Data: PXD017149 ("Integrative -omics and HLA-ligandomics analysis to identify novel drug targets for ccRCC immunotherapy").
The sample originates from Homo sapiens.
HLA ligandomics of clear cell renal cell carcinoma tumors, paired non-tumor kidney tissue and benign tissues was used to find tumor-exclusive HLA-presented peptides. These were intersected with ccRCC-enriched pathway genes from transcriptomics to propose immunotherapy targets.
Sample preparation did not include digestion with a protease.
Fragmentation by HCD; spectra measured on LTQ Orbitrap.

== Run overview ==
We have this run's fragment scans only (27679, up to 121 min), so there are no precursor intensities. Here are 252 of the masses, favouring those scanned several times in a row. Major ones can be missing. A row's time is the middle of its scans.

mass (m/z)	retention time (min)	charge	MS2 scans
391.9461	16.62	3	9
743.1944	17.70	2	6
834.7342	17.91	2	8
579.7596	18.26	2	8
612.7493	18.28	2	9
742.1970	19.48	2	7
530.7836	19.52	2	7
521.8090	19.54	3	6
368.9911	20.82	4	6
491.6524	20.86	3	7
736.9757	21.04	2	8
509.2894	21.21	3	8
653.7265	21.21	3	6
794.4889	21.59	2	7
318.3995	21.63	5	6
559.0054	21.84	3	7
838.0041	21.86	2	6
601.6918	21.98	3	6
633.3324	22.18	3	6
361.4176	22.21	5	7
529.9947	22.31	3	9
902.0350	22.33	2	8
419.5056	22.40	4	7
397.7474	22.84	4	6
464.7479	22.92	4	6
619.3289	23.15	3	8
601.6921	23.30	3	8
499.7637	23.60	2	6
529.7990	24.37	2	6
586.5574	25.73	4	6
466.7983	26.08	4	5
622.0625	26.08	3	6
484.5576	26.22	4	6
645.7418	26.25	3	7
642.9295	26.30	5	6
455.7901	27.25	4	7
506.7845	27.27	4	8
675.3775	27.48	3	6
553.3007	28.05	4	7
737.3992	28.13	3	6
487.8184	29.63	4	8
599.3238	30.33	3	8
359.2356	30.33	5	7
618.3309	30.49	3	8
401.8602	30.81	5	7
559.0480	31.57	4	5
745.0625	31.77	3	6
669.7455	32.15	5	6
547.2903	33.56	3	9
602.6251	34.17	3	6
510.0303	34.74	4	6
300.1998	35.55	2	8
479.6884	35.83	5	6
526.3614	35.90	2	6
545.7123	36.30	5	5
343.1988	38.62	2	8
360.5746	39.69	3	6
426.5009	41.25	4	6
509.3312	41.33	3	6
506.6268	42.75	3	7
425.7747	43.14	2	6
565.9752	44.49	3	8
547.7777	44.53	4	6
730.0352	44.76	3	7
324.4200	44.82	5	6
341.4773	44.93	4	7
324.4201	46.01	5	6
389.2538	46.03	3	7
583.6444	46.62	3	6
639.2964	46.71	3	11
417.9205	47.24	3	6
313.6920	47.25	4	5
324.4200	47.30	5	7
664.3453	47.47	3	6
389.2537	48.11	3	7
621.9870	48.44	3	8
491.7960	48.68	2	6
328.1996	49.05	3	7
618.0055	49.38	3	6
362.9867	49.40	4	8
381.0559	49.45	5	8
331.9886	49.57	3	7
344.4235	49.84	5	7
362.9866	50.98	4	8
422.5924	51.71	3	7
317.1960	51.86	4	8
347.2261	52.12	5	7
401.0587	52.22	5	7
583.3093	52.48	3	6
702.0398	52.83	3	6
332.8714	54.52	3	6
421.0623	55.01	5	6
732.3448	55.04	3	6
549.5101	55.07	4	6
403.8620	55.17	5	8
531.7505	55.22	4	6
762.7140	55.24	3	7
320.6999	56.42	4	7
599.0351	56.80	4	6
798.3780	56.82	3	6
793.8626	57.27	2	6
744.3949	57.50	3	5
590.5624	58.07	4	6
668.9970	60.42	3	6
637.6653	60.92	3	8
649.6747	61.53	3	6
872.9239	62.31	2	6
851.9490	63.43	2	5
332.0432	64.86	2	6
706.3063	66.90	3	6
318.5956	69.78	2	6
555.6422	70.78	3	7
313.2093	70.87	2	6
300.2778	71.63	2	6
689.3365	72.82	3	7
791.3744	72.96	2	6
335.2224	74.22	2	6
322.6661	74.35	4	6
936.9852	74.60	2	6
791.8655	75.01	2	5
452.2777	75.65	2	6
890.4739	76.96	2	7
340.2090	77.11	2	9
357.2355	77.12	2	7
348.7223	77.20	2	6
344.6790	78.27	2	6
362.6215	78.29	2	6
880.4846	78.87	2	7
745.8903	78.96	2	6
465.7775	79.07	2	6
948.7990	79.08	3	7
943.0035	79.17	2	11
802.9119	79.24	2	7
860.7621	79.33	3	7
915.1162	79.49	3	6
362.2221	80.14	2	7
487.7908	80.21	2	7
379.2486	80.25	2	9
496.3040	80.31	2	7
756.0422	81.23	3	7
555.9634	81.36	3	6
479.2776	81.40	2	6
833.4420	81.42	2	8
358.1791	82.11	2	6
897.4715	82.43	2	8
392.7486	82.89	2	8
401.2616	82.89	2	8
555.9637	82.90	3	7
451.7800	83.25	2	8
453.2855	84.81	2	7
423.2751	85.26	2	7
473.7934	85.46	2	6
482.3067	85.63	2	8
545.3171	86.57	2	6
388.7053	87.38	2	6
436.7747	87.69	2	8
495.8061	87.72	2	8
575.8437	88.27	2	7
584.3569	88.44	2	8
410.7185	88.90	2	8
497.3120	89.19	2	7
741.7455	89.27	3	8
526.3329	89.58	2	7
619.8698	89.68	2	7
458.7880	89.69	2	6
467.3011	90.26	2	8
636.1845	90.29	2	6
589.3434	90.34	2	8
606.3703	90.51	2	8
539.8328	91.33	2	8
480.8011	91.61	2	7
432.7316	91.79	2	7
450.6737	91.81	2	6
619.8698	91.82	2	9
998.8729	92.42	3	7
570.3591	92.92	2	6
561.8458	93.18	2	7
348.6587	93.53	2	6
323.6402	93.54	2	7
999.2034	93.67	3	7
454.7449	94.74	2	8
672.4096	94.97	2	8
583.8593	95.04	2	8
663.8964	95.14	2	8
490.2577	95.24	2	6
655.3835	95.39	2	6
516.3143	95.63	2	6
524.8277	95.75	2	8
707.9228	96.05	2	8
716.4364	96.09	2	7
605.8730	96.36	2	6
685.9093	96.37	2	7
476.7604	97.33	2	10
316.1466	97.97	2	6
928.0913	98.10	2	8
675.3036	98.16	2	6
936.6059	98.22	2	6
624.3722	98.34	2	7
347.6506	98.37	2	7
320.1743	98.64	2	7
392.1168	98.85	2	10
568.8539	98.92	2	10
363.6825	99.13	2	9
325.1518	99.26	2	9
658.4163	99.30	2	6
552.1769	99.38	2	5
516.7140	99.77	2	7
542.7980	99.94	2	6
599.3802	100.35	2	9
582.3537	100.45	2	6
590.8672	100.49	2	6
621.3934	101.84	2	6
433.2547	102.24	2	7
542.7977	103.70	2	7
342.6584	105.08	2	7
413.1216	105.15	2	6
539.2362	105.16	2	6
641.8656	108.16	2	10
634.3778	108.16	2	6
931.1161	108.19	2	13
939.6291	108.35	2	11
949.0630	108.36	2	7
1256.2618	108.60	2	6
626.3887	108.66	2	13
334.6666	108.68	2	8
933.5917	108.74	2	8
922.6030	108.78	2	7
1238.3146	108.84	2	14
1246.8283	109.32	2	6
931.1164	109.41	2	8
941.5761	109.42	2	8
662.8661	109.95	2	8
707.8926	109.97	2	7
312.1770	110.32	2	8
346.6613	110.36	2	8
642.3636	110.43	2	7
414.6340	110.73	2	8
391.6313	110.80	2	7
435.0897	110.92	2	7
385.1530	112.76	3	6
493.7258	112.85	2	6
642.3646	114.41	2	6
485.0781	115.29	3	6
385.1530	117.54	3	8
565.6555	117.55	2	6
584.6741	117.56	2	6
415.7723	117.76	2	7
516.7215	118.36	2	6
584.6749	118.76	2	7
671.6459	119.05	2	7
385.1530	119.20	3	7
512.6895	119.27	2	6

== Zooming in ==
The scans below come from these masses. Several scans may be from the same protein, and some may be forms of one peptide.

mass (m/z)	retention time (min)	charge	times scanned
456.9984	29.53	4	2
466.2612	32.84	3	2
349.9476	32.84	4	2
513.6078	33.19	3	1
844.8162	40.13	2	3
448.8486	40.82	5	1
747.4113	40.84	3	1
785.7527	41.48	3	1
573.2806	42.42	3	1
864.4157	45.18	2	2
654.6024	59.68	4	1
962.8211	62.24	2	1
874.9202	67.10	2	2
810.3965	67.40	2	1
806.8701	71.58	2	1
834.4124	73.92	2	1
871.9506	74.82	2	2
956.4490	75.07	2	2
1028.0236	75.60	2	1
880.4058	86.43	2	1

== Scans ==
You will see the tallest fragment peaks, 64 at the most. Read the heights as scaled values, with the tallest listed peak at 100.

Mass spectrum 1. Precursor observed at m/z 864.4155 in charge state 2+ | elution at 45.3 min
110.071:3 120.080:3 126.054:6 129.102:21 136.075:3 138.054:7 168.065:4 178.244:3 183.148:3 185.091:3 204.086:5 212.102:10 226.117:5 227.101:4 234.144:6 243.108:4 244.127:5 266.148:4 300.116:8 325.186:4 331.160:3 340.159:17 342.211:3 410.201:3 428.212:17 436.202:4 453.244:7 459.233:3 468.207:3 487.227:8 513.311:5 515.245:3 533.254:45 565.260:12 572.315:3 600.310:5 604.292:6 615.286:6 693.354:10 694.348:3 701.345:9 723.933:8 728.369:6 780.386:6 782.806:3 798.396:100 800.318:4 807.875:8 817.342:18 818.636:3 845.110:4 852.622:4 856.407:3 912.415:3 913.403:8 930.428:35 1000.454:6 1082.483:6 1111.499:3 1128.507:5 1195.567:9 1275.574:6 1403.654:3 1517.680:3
Peptide: IPNQFQSDPPAPSDKS
Estimated probability: 99%
Other candidates: none
Protein: Heme-binding protein 1 (HEBP1, Q9NRV9)
Identified fragments:
imm. F	120.080
a2	183.148
int PS	185.091
int PN	212.102
y2	234.144
int NQ	243.108
int DK	244.127
int PPA	266.148
int SDP	300.116
b3	325.186
y3-H2O	331.160
int PNQ	340.159
int PSDK	428.212
y4	436.202
b4	453.244
int PAPSD	468.207
int PNQF	487.227
y5-H2O	515.245
y5	533.254
int PPAPSD	565.260
a5	572.315
b5	600.310
y6	604.292
int PNQFQ	615.286
y7	701.345
b6	728.369
y8-H2O	780.386
y8	798.396
y15^2	807.875
b8-H2O	912.415
b8-NH3	913.403
b8	930.428
y10	1000.454
y11	1128.507
b11	1195.567
y12	1275.574
y14	1517.680

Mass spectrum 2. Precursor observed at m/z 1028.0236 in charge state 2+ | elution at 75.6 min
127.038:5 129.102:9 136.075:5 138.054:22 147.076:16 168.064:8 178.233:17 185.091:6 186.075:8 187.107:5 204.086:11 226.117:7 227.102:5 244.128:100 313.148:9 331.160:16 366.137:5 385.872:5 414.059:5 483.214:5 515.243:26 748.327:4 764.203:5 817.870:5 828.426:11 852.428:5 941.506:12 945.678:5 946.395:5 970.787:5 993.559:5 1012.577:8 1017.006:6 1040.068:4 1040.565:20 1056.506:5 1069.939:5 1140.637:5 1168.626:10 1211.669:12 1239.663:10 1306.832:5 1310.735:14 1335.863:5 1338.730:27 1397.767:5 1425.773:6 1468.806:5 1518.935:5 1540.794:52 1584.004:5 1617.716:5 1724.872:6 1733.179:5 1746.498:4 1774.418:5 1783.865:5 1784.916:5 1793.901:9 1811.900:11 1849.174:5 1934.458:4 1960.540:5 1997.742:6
Peptide: NVERLSELVQAVSDPSSPQ
Estimated probability: 99%
Other candidates: none
Protein: Tripeptidyl-peptidase 1 (TPP1, O14773)
Identified fragments:
y1	147.076
int PS	185.091
int VS	187.107
y2-H2O	226.117
y2-NH3	227.102
y2	244.128
y3-H2O	313.148
y3	331.160
y5	515.243
b8	941.506
a9	1012.577
b9	1040.565
a10	1140.637
b10	1168.626
a11	1211.669
b11	1239.663
a12	1310.735
b12	1338.730
a13	1397.767
b13	1425.773
b14	1540.794
b16	1724.872
b17-H2O	1793.901
b17	1811.900

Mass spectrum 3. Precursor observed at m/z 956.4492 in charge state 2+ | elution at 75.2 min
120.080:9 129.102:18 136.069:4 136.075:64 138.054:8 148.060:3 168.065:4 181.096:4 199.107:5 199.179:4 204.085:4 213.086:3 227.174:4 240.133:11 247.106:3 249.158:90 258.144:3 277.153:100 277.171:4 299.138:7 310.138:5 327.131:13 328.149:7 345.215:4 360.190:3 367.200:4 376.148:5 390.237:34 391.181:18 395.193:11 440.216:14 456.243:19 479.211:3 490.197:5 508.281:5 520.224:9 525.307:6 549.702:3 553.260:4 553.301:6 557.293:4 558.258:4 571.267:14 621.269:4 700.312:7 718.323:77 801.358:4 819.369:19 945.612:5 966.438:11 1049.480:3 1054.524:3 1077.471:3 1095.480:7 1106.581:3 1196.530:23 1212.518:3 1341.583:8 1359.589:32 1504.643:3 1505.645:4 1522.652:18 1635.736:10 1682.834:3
Peptide: YLLYYTEFTPTEKDE
Estimated probability: 99%
Other candidates: none
Protein: Beta-2-microglobulin (B2M, P61769)
Identified fragments:
imm. F	120.080
imm. Y	136.075
y1	148.060
int TP-H2O	181.096
int TP	199.107
int LL-CO	199.179
int LL	227.174
int EK-H2O	240.133
a2	249.158
int EK	258.144
b2	277.153
int YY-CO	299.138
int PTE-H2O	310.138
int YY	327.131
int PTE	328.149
b3	390.237
y3	391.181
int LYY	440.216
int PTEK	456.243
int TEFT	479.211
y4	520.224
a4	525.307
b4	553.301
int PTEKD	571.267
y5	621.269
y6-H2O	700.312
y6	718.323
y7-H2O	801.358
y7	819.369
y8	966.438
y9-H2O	1077.471
y9	1095.480
y10	1196.530
y11-H2O	1341.583
y11	1359.589
y12-H2O	1504.643
y12-H2O iso1	1505.645
y12	1522.652
y13	1635.736

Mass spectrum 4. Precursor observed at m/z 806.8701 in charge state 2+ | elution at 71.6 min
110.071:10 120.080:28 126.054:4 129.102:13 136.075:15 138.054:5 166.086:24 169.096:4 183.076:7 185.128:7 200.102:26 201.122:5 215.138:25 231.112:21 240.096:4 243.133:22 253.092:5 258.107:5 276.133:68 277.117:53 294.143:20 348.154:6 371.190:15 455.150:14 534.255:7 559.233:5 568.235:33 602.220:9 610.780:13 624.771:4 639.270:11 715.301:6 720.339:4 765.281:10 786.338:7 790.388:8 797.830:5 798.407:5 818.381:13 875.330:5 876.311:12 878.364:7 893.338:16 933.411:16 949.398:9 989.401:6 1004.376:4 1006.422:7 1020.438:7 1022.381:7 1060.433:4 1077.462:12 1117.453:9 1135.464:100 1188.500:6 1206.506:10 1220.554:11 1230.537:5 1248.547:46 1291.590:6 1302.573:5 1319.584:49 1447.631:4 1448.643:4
Peptide: LEQYFHDSDLAQF
Estimated probability: 99%
Other candidates: none
Protein: Tripeptidyl-peptidase 1 (TPP1, O14773)
Identified fragments:
imm. H	110.071
imm. F	120.080
imm. Y	136.075
y1	166.086
int LA	185.128
int AQ	200.102
a2	215.138
int EQ-H2O	240.096
b2	243.133
int HD	253.092
int EQ	258.107
y2-H2O	276.133
y2-NH3	277.117
y2	294.143
y3-NH3	348.154
b3	371.190
int HDSD	455.150
b4	534.255
b9-H2O^2	559.233
b9^2	568.235
b10^2	624.771
a6	790.388
b6	818.381
b7	933.411
b8	1020.438
b9-H2O	1117.453
b9	1135.464
a10	1220.554
b10-H2O	1230.537
b10	1248.547
a11	1291.590
b11	1319.584
b12	1447.631
b12 iso1	1448.643

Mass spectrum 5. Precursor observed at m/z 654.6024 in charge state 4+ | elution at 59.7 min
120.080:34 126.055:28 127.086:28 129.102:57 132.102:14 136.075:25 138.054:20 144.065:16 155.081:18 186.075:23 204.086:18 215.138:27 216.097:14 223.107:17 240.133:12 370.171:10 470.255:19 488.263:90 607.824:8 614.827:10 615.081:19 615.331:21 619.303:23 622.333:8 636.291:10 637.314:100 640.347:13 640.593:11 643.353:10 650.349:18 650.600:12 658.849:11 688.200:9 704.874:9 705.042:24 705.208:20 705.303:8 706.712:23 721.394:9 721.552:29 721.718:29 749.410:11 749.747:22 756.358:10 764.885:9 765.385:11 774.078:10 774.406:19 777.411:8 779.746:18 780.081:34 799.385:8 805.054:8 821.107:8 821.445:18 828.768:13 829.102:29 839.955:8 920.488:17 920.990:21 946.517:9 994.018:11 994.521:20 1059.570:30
Peptide: GPSQKPETIELRTFQRKPQDFL
Estimated probability: 90%
Other candidates: none
Protein: Thrombospondin-4 (THBS4, P35443)
Identified fragments:
imm. F	120.080
a2	127.086
y1	132.102
b2	155.081
b4	370.171
y5	619.303
y10^2	640.347
precursor-NH3^4	650.349
precursor-NH3^4 iso1	650.600
y17^3	706.712
y18^3	749.410
y18^3 iso1	749.747
b20^3	779.746
b20^3 iso1	780.081
y20^3	821.107
y20^3 iso1	821.445
b21^3	828.768
b21^3 iso1	829.102
b9-H2O	920.488
y15^2	946.517
y17^2	1059.570

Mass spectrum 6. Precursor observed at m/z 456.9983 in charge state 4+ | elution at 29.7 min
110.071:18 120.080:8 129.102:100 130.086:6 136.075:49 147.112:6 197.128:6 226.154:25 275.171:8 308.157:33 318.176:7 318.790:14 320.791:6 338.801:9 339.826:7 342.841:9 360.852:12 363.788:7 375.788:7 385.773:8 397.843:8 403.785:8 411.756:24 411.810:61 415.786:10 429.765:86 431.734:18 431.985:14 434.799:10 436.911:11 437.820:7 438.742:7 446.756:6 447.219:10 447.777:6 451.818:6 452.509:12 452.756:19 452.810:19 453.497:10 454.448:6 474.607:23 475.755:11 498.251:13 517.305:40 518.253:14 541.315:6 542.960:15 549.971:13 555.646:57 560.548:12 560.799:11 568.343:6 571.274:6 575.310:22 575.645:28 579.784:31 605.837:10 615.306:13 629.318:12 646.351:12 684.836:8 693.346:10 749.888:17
Peptide: TPKIQVYSRHPAENGK
Estimated probability: 99%
Other candidates: none
Protein: Beta-2-microglobulin (B2M, P61769)
Identified fragments:
imm. H	110.071
y1-H2O	129.102
y1-NH3	130.086
imm. Y	136.075
y1	147.112
y6^2	308.157
y3	318.176
y15^4	431.734
y15^4 iso1	431.985
y4	447.219
y9^2	498.251
y5	518.253
y14^3	542.960
b5	568.343
y10-NH3^2	571.274
y15^3	575.310
y15^3 iso1	575.645
y10^2	579.784
b10^2	605.837
y6	615.306
y11^2	629.318
y12-NH3^2	684.836
y12^2	693.346
y13^2	749.888

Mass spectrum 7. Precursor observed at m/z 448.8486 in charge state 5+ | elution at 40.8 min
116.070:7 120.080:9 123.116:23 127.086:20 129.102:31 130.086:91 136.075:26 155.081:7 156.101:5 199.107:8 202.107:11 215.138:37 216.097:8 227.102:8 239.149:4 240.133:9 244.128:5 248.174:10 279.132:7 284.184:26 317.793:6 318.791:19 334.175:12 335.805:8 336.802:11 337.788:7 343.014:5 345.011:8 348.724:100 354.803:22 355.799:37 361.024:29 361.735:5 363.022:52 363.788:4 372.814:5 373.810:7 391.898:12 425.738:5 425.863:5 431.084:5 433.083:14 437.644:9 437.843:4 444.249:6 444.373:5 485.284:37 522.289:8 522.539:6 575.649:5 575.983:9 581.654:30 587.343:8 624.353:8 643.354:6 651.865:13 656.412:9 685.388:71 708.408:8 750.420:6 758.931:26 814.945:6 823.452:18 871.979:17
Compared with scan 5, the neutral mass is about 375.17 Da lighter. Shared peaks include scan 5's b2. Moved by the same mass, divided by the ion's charge: scan 5's y5 to 244.128 (y2 here), y15^2 to 758.931 (y12^2 here), y17^2 to 871.979 (y14^2 here), y17^3 to 581.654 (y14^3 here), y18^3 to 624.353 (y15^3 here).
Peptide: GPSQKPETIELRTFQRKPQ
Estimated probability: 99%
Other candidates: none
Protein: Thrombospondin-4 (THBS4, P35443)
Identified fragments:
imm. F	120.080
a2	127.086
b2	155.081
y2-NH3	227.102
y2	244.128
y9^3	391.898
y8-NH3^2	522.289
y14^3	581.654
y9^2	587.343
y15^3	624.353
y10-NH3^2	643.354
y10^2	651.865
y11^2	708.408
y12-NH3^2	750.420
y12^2	758.931
y13-NH3^2	814.945
y13^2	823.452
y14^2	871.979

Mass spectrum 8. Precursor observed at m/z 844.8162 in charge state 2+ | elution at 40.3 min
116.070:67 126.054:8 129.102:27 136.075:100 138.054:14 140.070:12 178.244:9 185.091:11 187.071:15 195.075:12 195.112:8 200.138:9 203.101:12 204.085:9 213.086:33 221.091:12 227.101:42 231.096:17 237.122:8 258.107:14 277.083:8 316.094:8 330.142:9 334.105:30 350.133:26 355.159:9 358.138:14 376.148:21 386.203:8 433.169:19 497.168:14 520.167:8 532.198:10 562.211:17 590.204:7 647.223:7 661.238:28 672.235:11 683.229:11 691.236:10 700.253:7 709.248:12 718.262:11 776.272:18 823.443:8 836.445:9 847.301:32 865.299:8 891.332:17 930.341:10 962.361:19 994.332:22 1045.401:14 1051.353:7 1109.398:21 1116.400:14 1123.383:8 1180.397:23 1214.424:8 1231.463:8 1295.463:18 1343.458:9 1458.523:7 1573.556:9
Peptide: no confident match

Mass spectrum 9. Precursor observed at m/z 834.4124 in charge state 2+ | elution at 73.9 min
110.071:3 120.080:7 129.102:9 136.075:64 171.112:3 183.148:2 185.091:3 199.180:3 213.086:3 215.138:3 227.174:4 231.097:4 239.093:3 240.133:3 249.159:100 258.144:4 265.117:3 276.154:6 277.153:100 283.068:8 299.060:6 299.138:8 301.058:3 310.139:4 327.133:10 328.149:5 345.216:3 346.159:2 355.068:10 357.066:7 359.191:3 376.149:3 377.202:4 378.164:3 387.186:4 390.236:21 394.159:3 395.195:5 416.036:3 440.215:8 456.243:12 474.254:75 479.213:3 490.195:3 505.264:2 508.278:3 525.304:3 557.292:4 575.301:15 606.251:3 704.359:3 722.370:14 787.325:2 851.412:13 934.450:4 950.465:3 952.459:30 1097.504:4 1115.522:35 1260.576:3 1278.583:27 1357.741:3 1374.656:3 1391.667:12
Against scan 3, the neutral mass is about 244.07 Da lighter. The peaks in common include that scan's b2 and b3. Shifted by that mass: scan 3's y4 to 276.154 (y2 here), y5 to 377.202 (y3 here), y6 to 474.254 (y4 here), y7 to 575.301 (y5 here), y8 to 722.370 (y6 here).
Peptide: YLLYYTEFTPTEK
Estimated probability: 99%
Other candidates: none
Protein: Beta-2-microglobulin (B2M, P61769)
Identified fragments:
imm. F	120.080
y1-H2O	129.102
imm. Y	136.075
int LL-CO	199.180
int TE-H2O	213.086
int LL	227.174
int TE	231.097
a2	249.159
y2-H2O	258.144
int YT	265.117
y2	276.154
b2	277.153
int YY-CO	299.138
int PTE-H2O	310.139
int YY	327.133
int PTE	328.149
y3-H2O	359.191
int YTE-H2O	376.149
y3	377.202
int TEF	378.164
b3	390.236
int YTE	394.159
int LYY	440.215
y4-H2O	456.243
y4	474.254
int TEFT	479.213
y5-H2O	557.292
y5	575.301
y6-H2O	704.359
y6	722.370
y7	851.412
y8-H2O	934.450
y8	952.459
y9-H2O	1097.504
y9	1115.522
y10-H2O	1260.576
y10	1278.583
b11-H2O	1374.656
y11	1391.667

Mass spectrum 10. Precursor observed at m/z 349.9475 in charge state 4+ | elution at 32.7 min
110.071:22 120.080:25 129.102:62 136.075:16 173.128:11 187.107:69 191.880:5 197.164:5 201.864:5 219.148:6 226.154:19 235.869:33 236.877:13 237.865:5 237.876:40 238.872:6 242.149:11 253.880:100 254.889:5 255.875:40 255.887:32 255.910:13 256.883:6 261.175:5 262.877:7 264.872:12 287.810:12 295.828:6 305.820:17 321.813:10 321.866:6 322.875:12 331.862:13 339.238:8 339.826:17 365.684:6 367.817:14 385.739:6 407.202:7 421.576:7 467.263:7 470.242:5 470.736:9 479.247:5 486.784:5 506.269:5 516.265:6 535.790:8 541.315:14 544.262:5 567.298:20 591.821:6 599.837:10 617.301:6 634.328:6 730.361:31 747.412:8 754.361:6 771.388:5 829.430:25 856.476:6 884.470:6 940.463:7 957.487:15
Compared with scan 6, the neutral mass is about 428.20 Da lighter. Moved by the same mass, divided by the ion's charge: scan 6's y6 to 187.107 (y2 here), y10^2 to 365.684 (y6^2 here), y12^2 to 479.247 (y8^2 here), y13^2 to 535.790 (y9^2 here).
Peptide: TPKIQVYSRHPA
Estimated probability: 99%
Other candidates: none
Protein: Beta-2-microglobulin (B2M, P61769)
Identified fragments:
imm. H	110.071
imm. Y	136.075
y2	187.107
int PKI	339.238
y6^2	365.684
int YSR	407.202
y8-H2O^2	470.242
y8-NH3^2	470.736
y8^2	479.247
int VYSR	506.269
y9^2	535.790
int YSRH	544.262
y5	567.298
y10^2	599.837
y6	730.361
y7	829.430
y8-NH3	940.463
y8	957.487

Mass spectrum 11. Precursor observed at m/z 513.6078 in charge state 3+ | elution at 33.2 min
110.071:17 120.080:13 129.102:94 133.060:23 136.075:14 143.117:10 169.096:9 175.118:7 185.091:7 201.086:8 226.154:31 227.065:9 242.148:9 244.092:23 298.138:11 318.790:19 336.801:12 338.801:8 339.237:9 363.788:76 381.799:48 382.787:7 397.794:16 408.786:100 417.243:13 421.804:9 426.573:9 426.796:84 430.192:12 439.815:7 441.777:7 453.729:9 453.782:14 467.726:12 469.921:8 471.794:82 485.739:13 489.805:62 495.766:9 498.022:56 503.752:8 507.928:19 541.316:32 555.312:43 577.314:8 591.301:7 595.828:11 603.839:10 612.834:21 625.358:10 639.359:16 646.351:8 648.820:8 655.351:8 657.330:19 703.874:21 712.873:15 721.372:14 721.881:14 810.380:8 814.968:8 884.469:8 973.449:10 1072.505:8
Peptide: PKIQVYSRHPAEN
Estimated probability: 99%
Other candidates: none
Protein: Beta-2-microglobulin (B2M, P61769)
Identified fragments:
imm. H	110.071
y1	133.060
imm. Y	136.075
b2	226.154
y2-H2O	244.092
int PAE	298.138
b3	339.237
y4	430.192
precursor-NH3^3	507.928
b9^2	555.312
b10^2	603.839
b11^2	639.359
y11-NH3^2	648.820
y11^2	657.330
b12^2	703.874
y12-NH3^2	712.873
y12^2	721.372
y12^2 iso1	721.881
y7	810.380
y8	973.449
y9	1072.505

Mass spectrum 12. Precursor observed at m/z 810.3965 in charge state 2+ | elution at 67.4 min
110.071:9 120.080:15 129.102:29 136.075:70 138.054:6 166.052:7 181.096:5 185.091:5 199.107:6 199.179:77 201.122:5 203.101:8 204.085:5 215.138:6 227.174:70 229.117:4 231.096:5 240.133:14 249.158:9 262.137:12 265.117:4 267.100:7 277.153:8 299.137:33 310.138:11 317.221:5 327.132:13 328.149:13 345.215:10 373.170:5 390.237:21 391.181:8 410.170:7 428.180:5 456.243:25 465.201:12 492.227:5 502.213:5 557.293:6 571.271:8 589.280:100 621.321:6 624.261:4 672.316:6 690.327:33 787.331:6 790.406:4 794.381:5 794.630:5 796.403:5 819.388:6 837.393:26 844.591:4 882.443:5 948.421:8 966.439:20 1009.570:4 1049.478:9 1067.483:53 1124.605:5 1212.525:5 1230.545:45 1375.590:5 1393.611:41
Peptide: LLYYTEFTPTEKD
Estimated probability: 99%
Other candidates: none
Protein: Beta-2-microglobulin (B2M, P61769)
Identified fragments:
imm. F	120.080
imm. Y	136.075
int TP-H2O	181.096
int TP	199.107
a2	199.179
int TE-CO	203.101
b2	227.174
int TE	231.096
int LY-CO	249.158
y2	262.137
int YT	265.117
int LY	277.153
int YY-CO	299.137
int PTE-H2O	310.138
int YY	327.132
int PTE	328.149
y3-H2O	373.170
b3	390.237
y3	391.181
int YYT-H2O	410.170
int YYT	428.180
int PTEK	456.243
y4	492.227
y5-H2O	571.271
y5	589.280
y6-H2O	672.316
y6	690.327
y7-H2O	819.388
y7	837.393
y8-H2O	948.421
y8	966.439
y9-H2O	1049.478
y9	1067.483
y10-H2O	1212.525
y10	1230.545
y11-H2O	1375.590
y11	1393.611

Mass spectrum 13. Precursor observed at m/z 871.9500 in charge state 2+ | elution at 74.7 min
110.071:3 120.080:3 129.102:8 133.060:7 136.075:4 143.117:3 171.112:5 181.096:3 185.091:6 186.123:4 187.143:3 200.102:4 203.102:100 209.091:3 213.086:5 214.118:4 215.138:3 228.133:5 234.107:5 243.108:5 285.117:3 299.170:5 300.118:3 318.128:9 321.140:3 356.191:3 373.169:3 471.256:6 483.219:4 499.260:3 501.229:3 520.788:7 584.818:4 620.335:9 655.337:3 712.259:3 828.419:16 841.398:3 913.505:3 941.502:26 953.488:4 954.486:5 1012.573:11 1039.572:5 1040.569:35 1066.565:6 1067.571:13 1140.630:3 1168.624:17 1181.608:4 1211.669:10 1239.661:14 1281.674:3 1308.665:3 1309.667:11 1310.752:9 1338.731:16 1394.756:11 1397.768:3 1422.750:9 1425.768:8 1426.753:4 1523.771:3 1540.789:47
Relative to scan 2, the neutral mass is about 312.15 Da lighter. Shared peaks include scan 2's b8, b9, b10, b11, b12, b13 and b14. Shifted by that mass: that scan's y5 to 203.102 (y2 here).
Peptide: NVERLSELVQAVSDPS
Estimated probability: 99%
Other candidates: none
Protein: Tripeptidyl-peptidase 1 (TPP1, O14773)
Identified fragments:
int AV-CO	143.117
int AV	171.112
y2-H2O	185.091
a2	186.123
int QA	200.102
y2	203.102
int DP	213.086
b2	214.118
int VQ	228.133
int VQA	299.170
y3-H2O	300.118
y3	318.128
int AVSD	373.169
b8^2	471.256
b4	499.260
b9^2	520.788
b10^2	584.818
b11^2	620.335
b7	828.419
a8	913.505
b8	941.502
a9	1012.573
b9	1040.569
a10	1140.630
b10	1168.624
a11	1211.669
b11	1239.661
b12	1338.731
a13	1397.768
b13	1425.768
b14-NH3	1523.771
b14	1540.789

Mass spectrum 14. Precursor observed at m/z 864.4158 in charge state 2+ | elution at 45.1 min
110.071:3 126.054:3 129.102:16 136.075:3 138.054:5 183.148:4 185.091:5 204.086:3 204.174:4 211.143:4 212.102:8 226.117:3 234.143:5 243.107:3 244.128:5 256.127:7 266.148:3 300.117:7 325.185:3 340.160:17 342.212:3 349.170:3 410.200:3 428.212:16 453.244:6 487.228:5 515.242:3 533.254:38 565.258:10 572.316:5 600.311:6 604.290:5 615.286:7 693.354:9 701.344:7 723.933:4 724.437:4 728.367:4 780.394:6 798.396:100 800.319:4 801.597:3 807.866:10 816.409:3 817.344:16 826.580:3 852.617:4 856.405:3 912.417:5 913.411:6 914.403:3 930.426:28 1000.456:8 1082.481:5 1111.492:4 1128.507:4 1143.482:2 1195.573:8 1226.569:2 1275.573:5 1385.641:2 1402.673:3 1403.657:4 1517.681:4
The same precursor as scan 1 and at about the same time. Shared peaks include that scan's y6, y7, y8, y10, y11, y12, y14 and y15^2.
Peptide: IPNQFQSDPPAPSDKS
Estimated probability: 99%
Other candidates: none
Protein: Heme-binding protein 1 (HEBP1, Q9NRV9)
Identified fragments:
a2	183.148
int PS	185.091
b2	211.143
int PN	212.102
y2	234.143
int NQ	243.107
int DK	244.128
int APS	256.127
int PPA	266.148
int SDP	300.117
b3	325.185
int PNQ	340.160
y3	349.170
int PSDK	428.212
b4	453.244
int PNQF	487.228
y5-H2O	515.242
y5	533.254
int PPAPSD	565.258
a5	572.316
b5	600.311
y6	604.290
int PNQFQ	615.286
y7	701.344
b6	728.367
y8-H2O	780.394
y8	798.396
y15^2	807.866
b8-H2O	912.417
y9	913.411
b8	930.426
y10	1000.456
y11-NH3	1111.492
y11	1128.507
b11	1195.573
y12	1275.573
y13-H2O	1385.641
y14	1517.681

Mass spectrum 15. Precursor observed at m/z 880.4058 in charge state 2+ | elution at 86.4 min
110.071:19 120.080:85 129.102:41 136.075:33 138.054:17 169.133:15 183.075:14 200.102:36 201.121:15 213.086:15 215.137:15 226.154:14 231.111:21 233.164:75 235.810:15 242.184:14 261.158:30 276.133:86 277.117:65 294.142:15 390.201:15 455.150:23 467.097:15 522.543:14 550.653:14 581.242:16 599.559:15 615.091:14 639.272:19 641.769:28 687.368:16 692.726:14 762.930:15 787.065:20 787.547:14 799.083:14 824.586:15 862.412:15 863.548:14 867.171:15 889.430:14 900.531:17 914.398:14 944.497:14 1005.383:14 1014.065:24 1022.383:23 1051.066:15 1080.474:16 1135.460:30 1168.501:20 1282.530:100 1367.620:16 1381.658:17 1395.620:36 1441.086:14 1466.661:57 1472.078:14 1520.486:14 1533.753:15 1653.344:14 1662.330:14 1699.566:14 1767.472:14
Relative to scan 4, the neutral mass is about 147.07 Da heavier. Shared peaks include scan 4's y2. Shifted by that mass, divided by the ion's charge: that scan's b2 to 390.201 (b3 here), b7 to 1080.474 (b8 here), b9 to 1282.530 (b10 here), b9^2 to 641.769 (b10^2 here), b10 to 1395.620 (b11 here).
Peptide: FLEQYFHDSDLAQF
Estimated probability: 90%
Other candidates: none
Protein: Tripeptidyl-peptidase 1 (TPP1, O14773)
Identified fragments:
imm. H	110.071
imm. F	120.080
imm. Y	136.075
a2	233.164
b2	261.158
y2-H2O	276.133
y2-NH3	277.117
y2	294.142
b3	390.201
int HDSD	455.150
b10^2	641.769
y8-H2O	914.398
b8	1080.474
b10	1282.530
a11	1367.620
b11	1395.620
b12	1466.661

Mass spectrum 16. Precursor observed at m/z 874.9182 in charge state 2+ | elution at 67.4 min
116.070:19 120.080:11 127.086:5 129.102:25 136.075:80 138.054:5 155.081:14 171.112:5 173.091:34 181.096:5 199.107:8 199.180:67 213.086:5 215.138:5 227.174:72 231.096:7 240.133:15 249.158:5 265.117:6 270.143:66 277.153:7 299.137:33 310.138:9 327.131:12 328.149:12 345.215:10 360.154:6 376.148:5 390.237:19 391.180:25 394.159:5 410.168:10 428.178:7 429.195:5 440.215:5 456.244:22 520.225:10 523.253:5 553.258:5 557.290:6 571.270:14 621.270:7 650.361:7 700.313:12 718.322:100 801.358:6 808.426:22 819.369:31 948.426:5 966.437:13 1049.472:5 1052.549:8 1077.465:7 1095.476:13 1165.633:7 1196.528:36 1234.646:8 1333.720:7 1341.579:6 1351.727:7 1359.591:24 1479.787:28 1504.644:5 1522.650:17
Against scan 12, the neutral mass is about 129.04 Da heavier. Shared peaks include that scan's b2 and b3. Moved by the same mass: scan 12's y2 to 391.180 (y3 here), y3 to 520.225 (y4 here), y4 to 621.270 (y5 here), y5 to 718.322 (y6 here), y6 to 819.369 (y7 here).
Peptide: LLYYTEFTPTEKDE
Estimated probability: 99%
Other candidates: none
Protein: Beta-2-microglobulin (B2M, P61769)
Identified fragments:
imm. F	120.080
imm. Y	136.075
int TP-CO	171.112
int TP-H2O	181.096
int TP	199.107
a2	199.180
int TE-H2O	213.086
b2	227.174
int TE	231.096
int LY-CO	249.158
int YT	265.117
int LY	277.153
int YY-CO	299.137
int PTE-H2O	310.138
int YY	327.131
int PTE	328.149
int YTE-H2O	376.148
b3	390.237
y3	391.180
int YTE	394.159
int YYT-H2O	410.168
int YYT	428.178
int TPTE	429.195
int LYY	440.215
int PTEK	456.244
y4	520.225
int PTEKD	571.270
y5	621.270
y6-H2O	700.313
y6	718.322
y7-H2O	801.358
y7	819.369
y8-H2O	948.426
y8	966.437
y9-H2O	1077.465
y9	1095.476
y10	1196.528
y11-H2O	1341.579
y11	1359.591
y12-H2O	1504.644
y12	1522.650

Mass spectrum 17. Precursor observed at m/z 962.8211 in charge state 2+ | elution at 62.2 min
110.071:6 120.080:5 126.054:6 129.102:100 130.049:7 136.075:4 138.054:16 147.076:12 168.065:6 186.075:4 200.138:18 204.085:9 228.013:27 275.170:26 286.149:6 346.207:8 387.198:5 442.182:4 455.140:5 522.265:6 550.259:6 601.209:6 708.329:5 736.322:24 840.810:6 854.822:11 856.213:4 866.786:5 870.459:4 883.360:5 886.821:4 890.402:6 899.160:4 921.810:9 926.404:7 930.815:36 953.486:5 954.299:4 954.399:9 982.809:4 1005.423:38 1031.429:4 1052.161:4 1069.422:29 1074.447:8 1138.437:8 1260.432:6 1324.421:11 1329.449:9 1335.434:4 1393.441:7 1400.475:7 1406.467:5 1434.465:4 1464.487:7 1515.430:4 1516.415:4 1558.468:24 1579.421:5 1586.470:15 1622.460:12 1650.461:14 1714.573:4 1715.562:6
Peptide: unknown

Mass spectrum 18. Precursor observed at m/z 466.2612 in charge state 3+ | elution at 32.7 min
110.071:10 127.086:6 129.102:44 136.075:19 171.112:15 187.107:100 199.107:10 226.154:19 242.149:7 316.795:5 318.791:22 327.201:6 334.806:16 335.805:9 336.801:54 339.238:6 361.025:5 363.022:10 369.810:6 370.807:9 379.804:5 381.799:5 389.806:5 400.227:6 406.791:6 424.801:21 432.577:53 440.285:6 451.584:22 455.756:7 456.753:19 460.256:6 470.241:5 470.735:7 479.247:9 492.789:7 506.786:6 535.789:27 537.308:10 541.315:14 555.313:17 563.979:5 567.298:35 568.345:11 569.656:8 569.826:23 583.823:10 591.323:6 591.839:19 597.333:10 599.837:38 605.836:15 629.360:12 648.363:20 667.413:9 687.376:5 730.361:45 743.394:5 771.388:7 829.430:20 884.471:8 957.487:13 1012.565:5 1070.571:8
Same neutral mass as scan 10, in a different charge state and at about the same time. The peaks in common include that scan's y2, y5, y6, y7, y8, y8^2, y9^2 and y10^2.
Peptide: TPKIQVYSRHPA
Estimated probability: 99%
Other candidates: none
Protein: Beta-2-microglobulin (B2M, P61769)
Identified fragments:
imm. H	110.071
imm. Y	136.075
a2	171.112
y2	187.107
b2	199.107
int PK	226.154
int IQ	242.149
b3	327.201
int PKI	339.238
y10^3	400.227
y11^3	432.577
b4	440.285
precursor-H2O^3	460.256
y8-H2O^2	470.241
y8-NH3^2	470.735
y8^2	479.247
y9^2	535.789
b9^2	537.308
y5	567.298
b5	568.345
y10-NH3^2	591.323
y10^2	599.837
b10^2	605.836
y11^2	648.363
b6	667.413
y6	730.361
y7	829.430
y8	957.487
y9	1070.571

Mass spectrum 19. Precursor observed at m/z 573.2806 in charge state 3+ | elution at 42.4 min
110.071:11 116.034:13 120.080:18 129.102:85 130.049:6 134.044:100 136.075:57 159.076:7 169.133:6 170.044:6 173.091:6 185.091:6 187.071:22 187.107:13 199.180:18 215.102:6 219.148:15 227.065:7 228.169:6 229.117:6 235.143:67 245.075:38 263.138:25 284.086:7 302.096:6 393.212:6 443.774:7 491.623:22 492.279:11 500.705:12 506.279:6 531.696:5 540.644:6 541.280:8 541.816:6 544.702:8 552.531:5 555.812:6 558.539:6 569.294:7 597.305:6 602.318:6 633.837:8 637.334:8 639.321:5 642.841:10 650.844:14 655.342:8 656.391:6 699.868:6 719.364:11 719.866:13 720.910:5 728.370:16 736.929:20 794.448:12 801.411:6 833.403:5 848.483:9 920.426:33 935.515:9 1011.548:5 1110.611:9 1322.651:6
Peptide: YVKTYKIDVSSNGED
Estimated probability: 99%
Other candidates: none
Protein: Neuropilin-1 (NRP1, O14786)
Identified fragments:
y1-H2O	116.034
y1	134.044
imm. Y	136.075
int GE-CO	159.076
int GE	187.071
int VS	187.107
int DV	215.102
int VK	228.169
int ID	229.117
a2	235.143
y2-H2O	245.075
b2	263.138
y3-H2O	302.096
int KTY	393.212
b4	492.279
b8^2	506.279
b9^2	555.812
b11-H2O^2	633.837
b5-H2O	637.334
b11^2	642.841
b5	655.342
b12^2	699.868
b13-H2O^2	719.364
b13-NH3^2	719.866
b13^2	728.370
b8	1011.548
b9	1110.611

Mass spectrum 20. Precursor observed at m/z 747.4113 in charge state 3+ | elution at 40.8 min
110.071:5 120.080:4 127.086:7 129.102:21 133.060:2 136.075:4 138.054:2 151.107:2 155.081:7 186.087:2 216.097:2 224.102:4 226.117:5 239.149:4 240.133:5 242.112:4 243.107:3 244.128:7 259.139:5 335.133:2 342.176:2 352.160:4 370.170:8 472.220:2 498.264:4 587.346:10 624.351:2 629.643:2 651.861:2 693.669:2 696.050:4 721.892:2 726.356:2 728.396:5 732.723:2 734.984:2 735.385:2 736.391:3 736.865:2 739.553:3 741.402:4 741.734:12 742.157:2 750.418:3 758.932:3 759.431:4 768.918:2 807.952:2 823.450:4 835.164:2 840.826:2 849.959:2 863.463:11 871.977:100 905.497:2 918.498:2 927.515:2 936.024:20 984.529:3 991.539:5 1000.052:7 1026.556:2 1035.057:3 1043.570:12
The same neutral mass as scan 7, at another charge and at about the same time. Shared peaks include scan 7's b2, y2, y9^2, y10^2, y12^2, y13^2 and y14^2.
Peptide: GPSQKPETIELRTFQRKPQ
Estimated probability: 99%
Other candidates: none
Protein: Thrombospondin-4 (THBS4, P35443)
Identified fragments:
imm. F	120.080
a2	127.086
b2	155.081
int SQ	216.097
b3-H2O	224.102
y2-H2O	226.117
b3	242.112
y2	244.128
a4	342.176
b4-H2O	352.160
b4	370.170
b5	498.264
y9^2	587.346
y10^2	651.861
y17^3	696.050
y18^3	728.396
precursor-H2O^3	741.402
precursor-NH3^3	741.734
y12-NH3^2	750.418
y12^2	758.932
y12^2 iso1	759.431
y13^2	823.450
y14-NH3^2	863.463
y14^2	871.977
y15-NH3^2	927.515
y15^2	936.024
y16-NH3^2	991.539
y16^2	1000.052
y17-NH3^2	1035.057
y17^2	1043.570

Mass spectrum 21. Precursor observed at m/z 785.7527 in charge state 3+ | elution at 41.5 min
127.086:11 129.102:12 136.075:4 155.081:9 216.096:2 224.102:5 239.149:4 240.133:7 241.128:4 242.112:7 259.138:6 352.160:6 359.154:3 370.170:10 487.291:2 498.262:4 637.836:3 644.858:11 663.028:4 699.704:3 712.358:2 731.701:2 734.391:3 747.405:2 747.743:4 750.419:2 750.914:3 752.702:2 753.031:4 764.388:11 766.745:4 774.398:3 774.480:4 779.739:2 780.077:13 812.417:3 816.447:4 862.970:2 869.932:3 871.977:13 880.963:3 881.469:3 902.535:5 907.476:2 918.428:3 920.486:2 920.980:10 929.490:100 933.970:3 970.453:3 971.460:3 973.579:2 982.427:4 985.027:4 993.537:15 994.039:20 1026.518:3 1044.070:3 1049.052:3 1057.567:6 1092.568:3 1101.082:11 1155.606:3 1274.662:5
Relative to scan 20, the neutral mass is about 115.02 Da heavier. Shared peaks include scan 20's b2, b3, b4 and b5. Moved by the same mass, divided by the ion's charge: scan 20's y2 to 359.154 (y3 here), y9^2 to 644.858 (y10^2 here), y12^2 to 816.447 (y13^2 here), y13^2 to 880.963 (y14^2 here), y14^2 to 929.490 (y15^2 here).
Peptide: GPSQKPETIELRTFQRKPQD
Estimated probability: 90%
Other candidates: none
Protein: Thrombospondin-4 (THBS4, P35443)
Identified fragments:
a2	127.086
b2	155.081
int SQ	216.096
b3-H2O	224.102
b3	242.112
b4-H2O	352.160
y3	359.154
b4	370.170
b5	498.262
y10^2	644.858
y18^3	734.391
y19^3	766.745
precursor-H2O^3	779.739
precursor-NH3^3	780.077
y13^2	816.447
y14^2	880.963
y14^2 iso1	881.469
b9-H2O	920.486
y15-NH3^2	920.980
y15^2	929.490
y16-NH3^2	985.027
y16^2	993.537
y16^2 iso1	994.039
y17-NH3^2	1049.052
y17^2	1057.567
y18-NH3^2	1092.568
y18^2	1101.082

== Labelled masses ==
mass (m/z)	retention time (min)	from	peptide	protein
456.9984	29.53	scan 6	TPKIQVYSRHPAENGK	B2M
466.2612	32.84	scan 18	TPKIQVYSRHPA	B2M
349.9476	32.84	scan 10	TPKIQVYSRHPA	B2M
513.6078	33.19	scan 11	PKIQVYSRHPAEN	B2M
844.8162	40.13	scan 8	unknown	-
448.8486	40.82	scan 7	GPSQKPETIELRTFQRKPQ	THBS4
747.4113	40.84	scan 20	GPSQKPETIELRTFQRKPQ	THBS4
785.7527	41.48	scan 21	GPSQKPETIELRTFQRKPQD	THBS4
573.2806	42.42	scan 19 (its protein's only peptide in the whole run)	YVKTYKIDVSSNGED	NRP1 (rests on one peptide)
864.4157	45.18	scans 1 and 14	IPNQFQSDPPAPSDKS	HEBP1
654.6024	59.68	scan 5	GPSQKPETIELRTFQRKPQDFL	THBS4
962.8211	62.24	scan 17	unknown	-
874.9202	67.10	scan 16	LLYYTEFTPTEKDE	B2M
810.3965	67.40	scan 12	LLYYTEFTPTEKD	B2M
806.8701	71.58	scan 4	LEQYFHDSDLAQF	TPP1
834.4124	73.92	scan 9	YLLYYTEFTPTEK	B2M
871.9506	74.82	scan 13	NVERLSELVQAVSDPS	TPP1
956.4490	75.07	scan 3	YLLYYTEFTPTEKDE	B2M
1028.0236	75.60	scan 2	NVERLSELVQAVSDPSSPQ	TPP1
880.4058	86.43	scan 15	FLEQYFHDSDLAQF	TPP1

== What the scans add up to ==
- Scans 2, 4, 13 and 15: 4 peptides of Tripeptidyl-peptidase 1 (TPP1, O14773). These scans cover residues 57-75 and 230-243 of its 563 residues.
- Scans 3, 6, 9, 10, 11, 12, 16 and 18: 7 peptides of Beta-2-microglobulin (B2M, P61769). These scans cover residues 24-39 and 83-97 of its 119 residues.
- Scans 5, 7, 20 and 21: 3 peptides of Thrombospondin-4 (THBS4, P35443). These scans cover residues 162-183 of its 961 residues.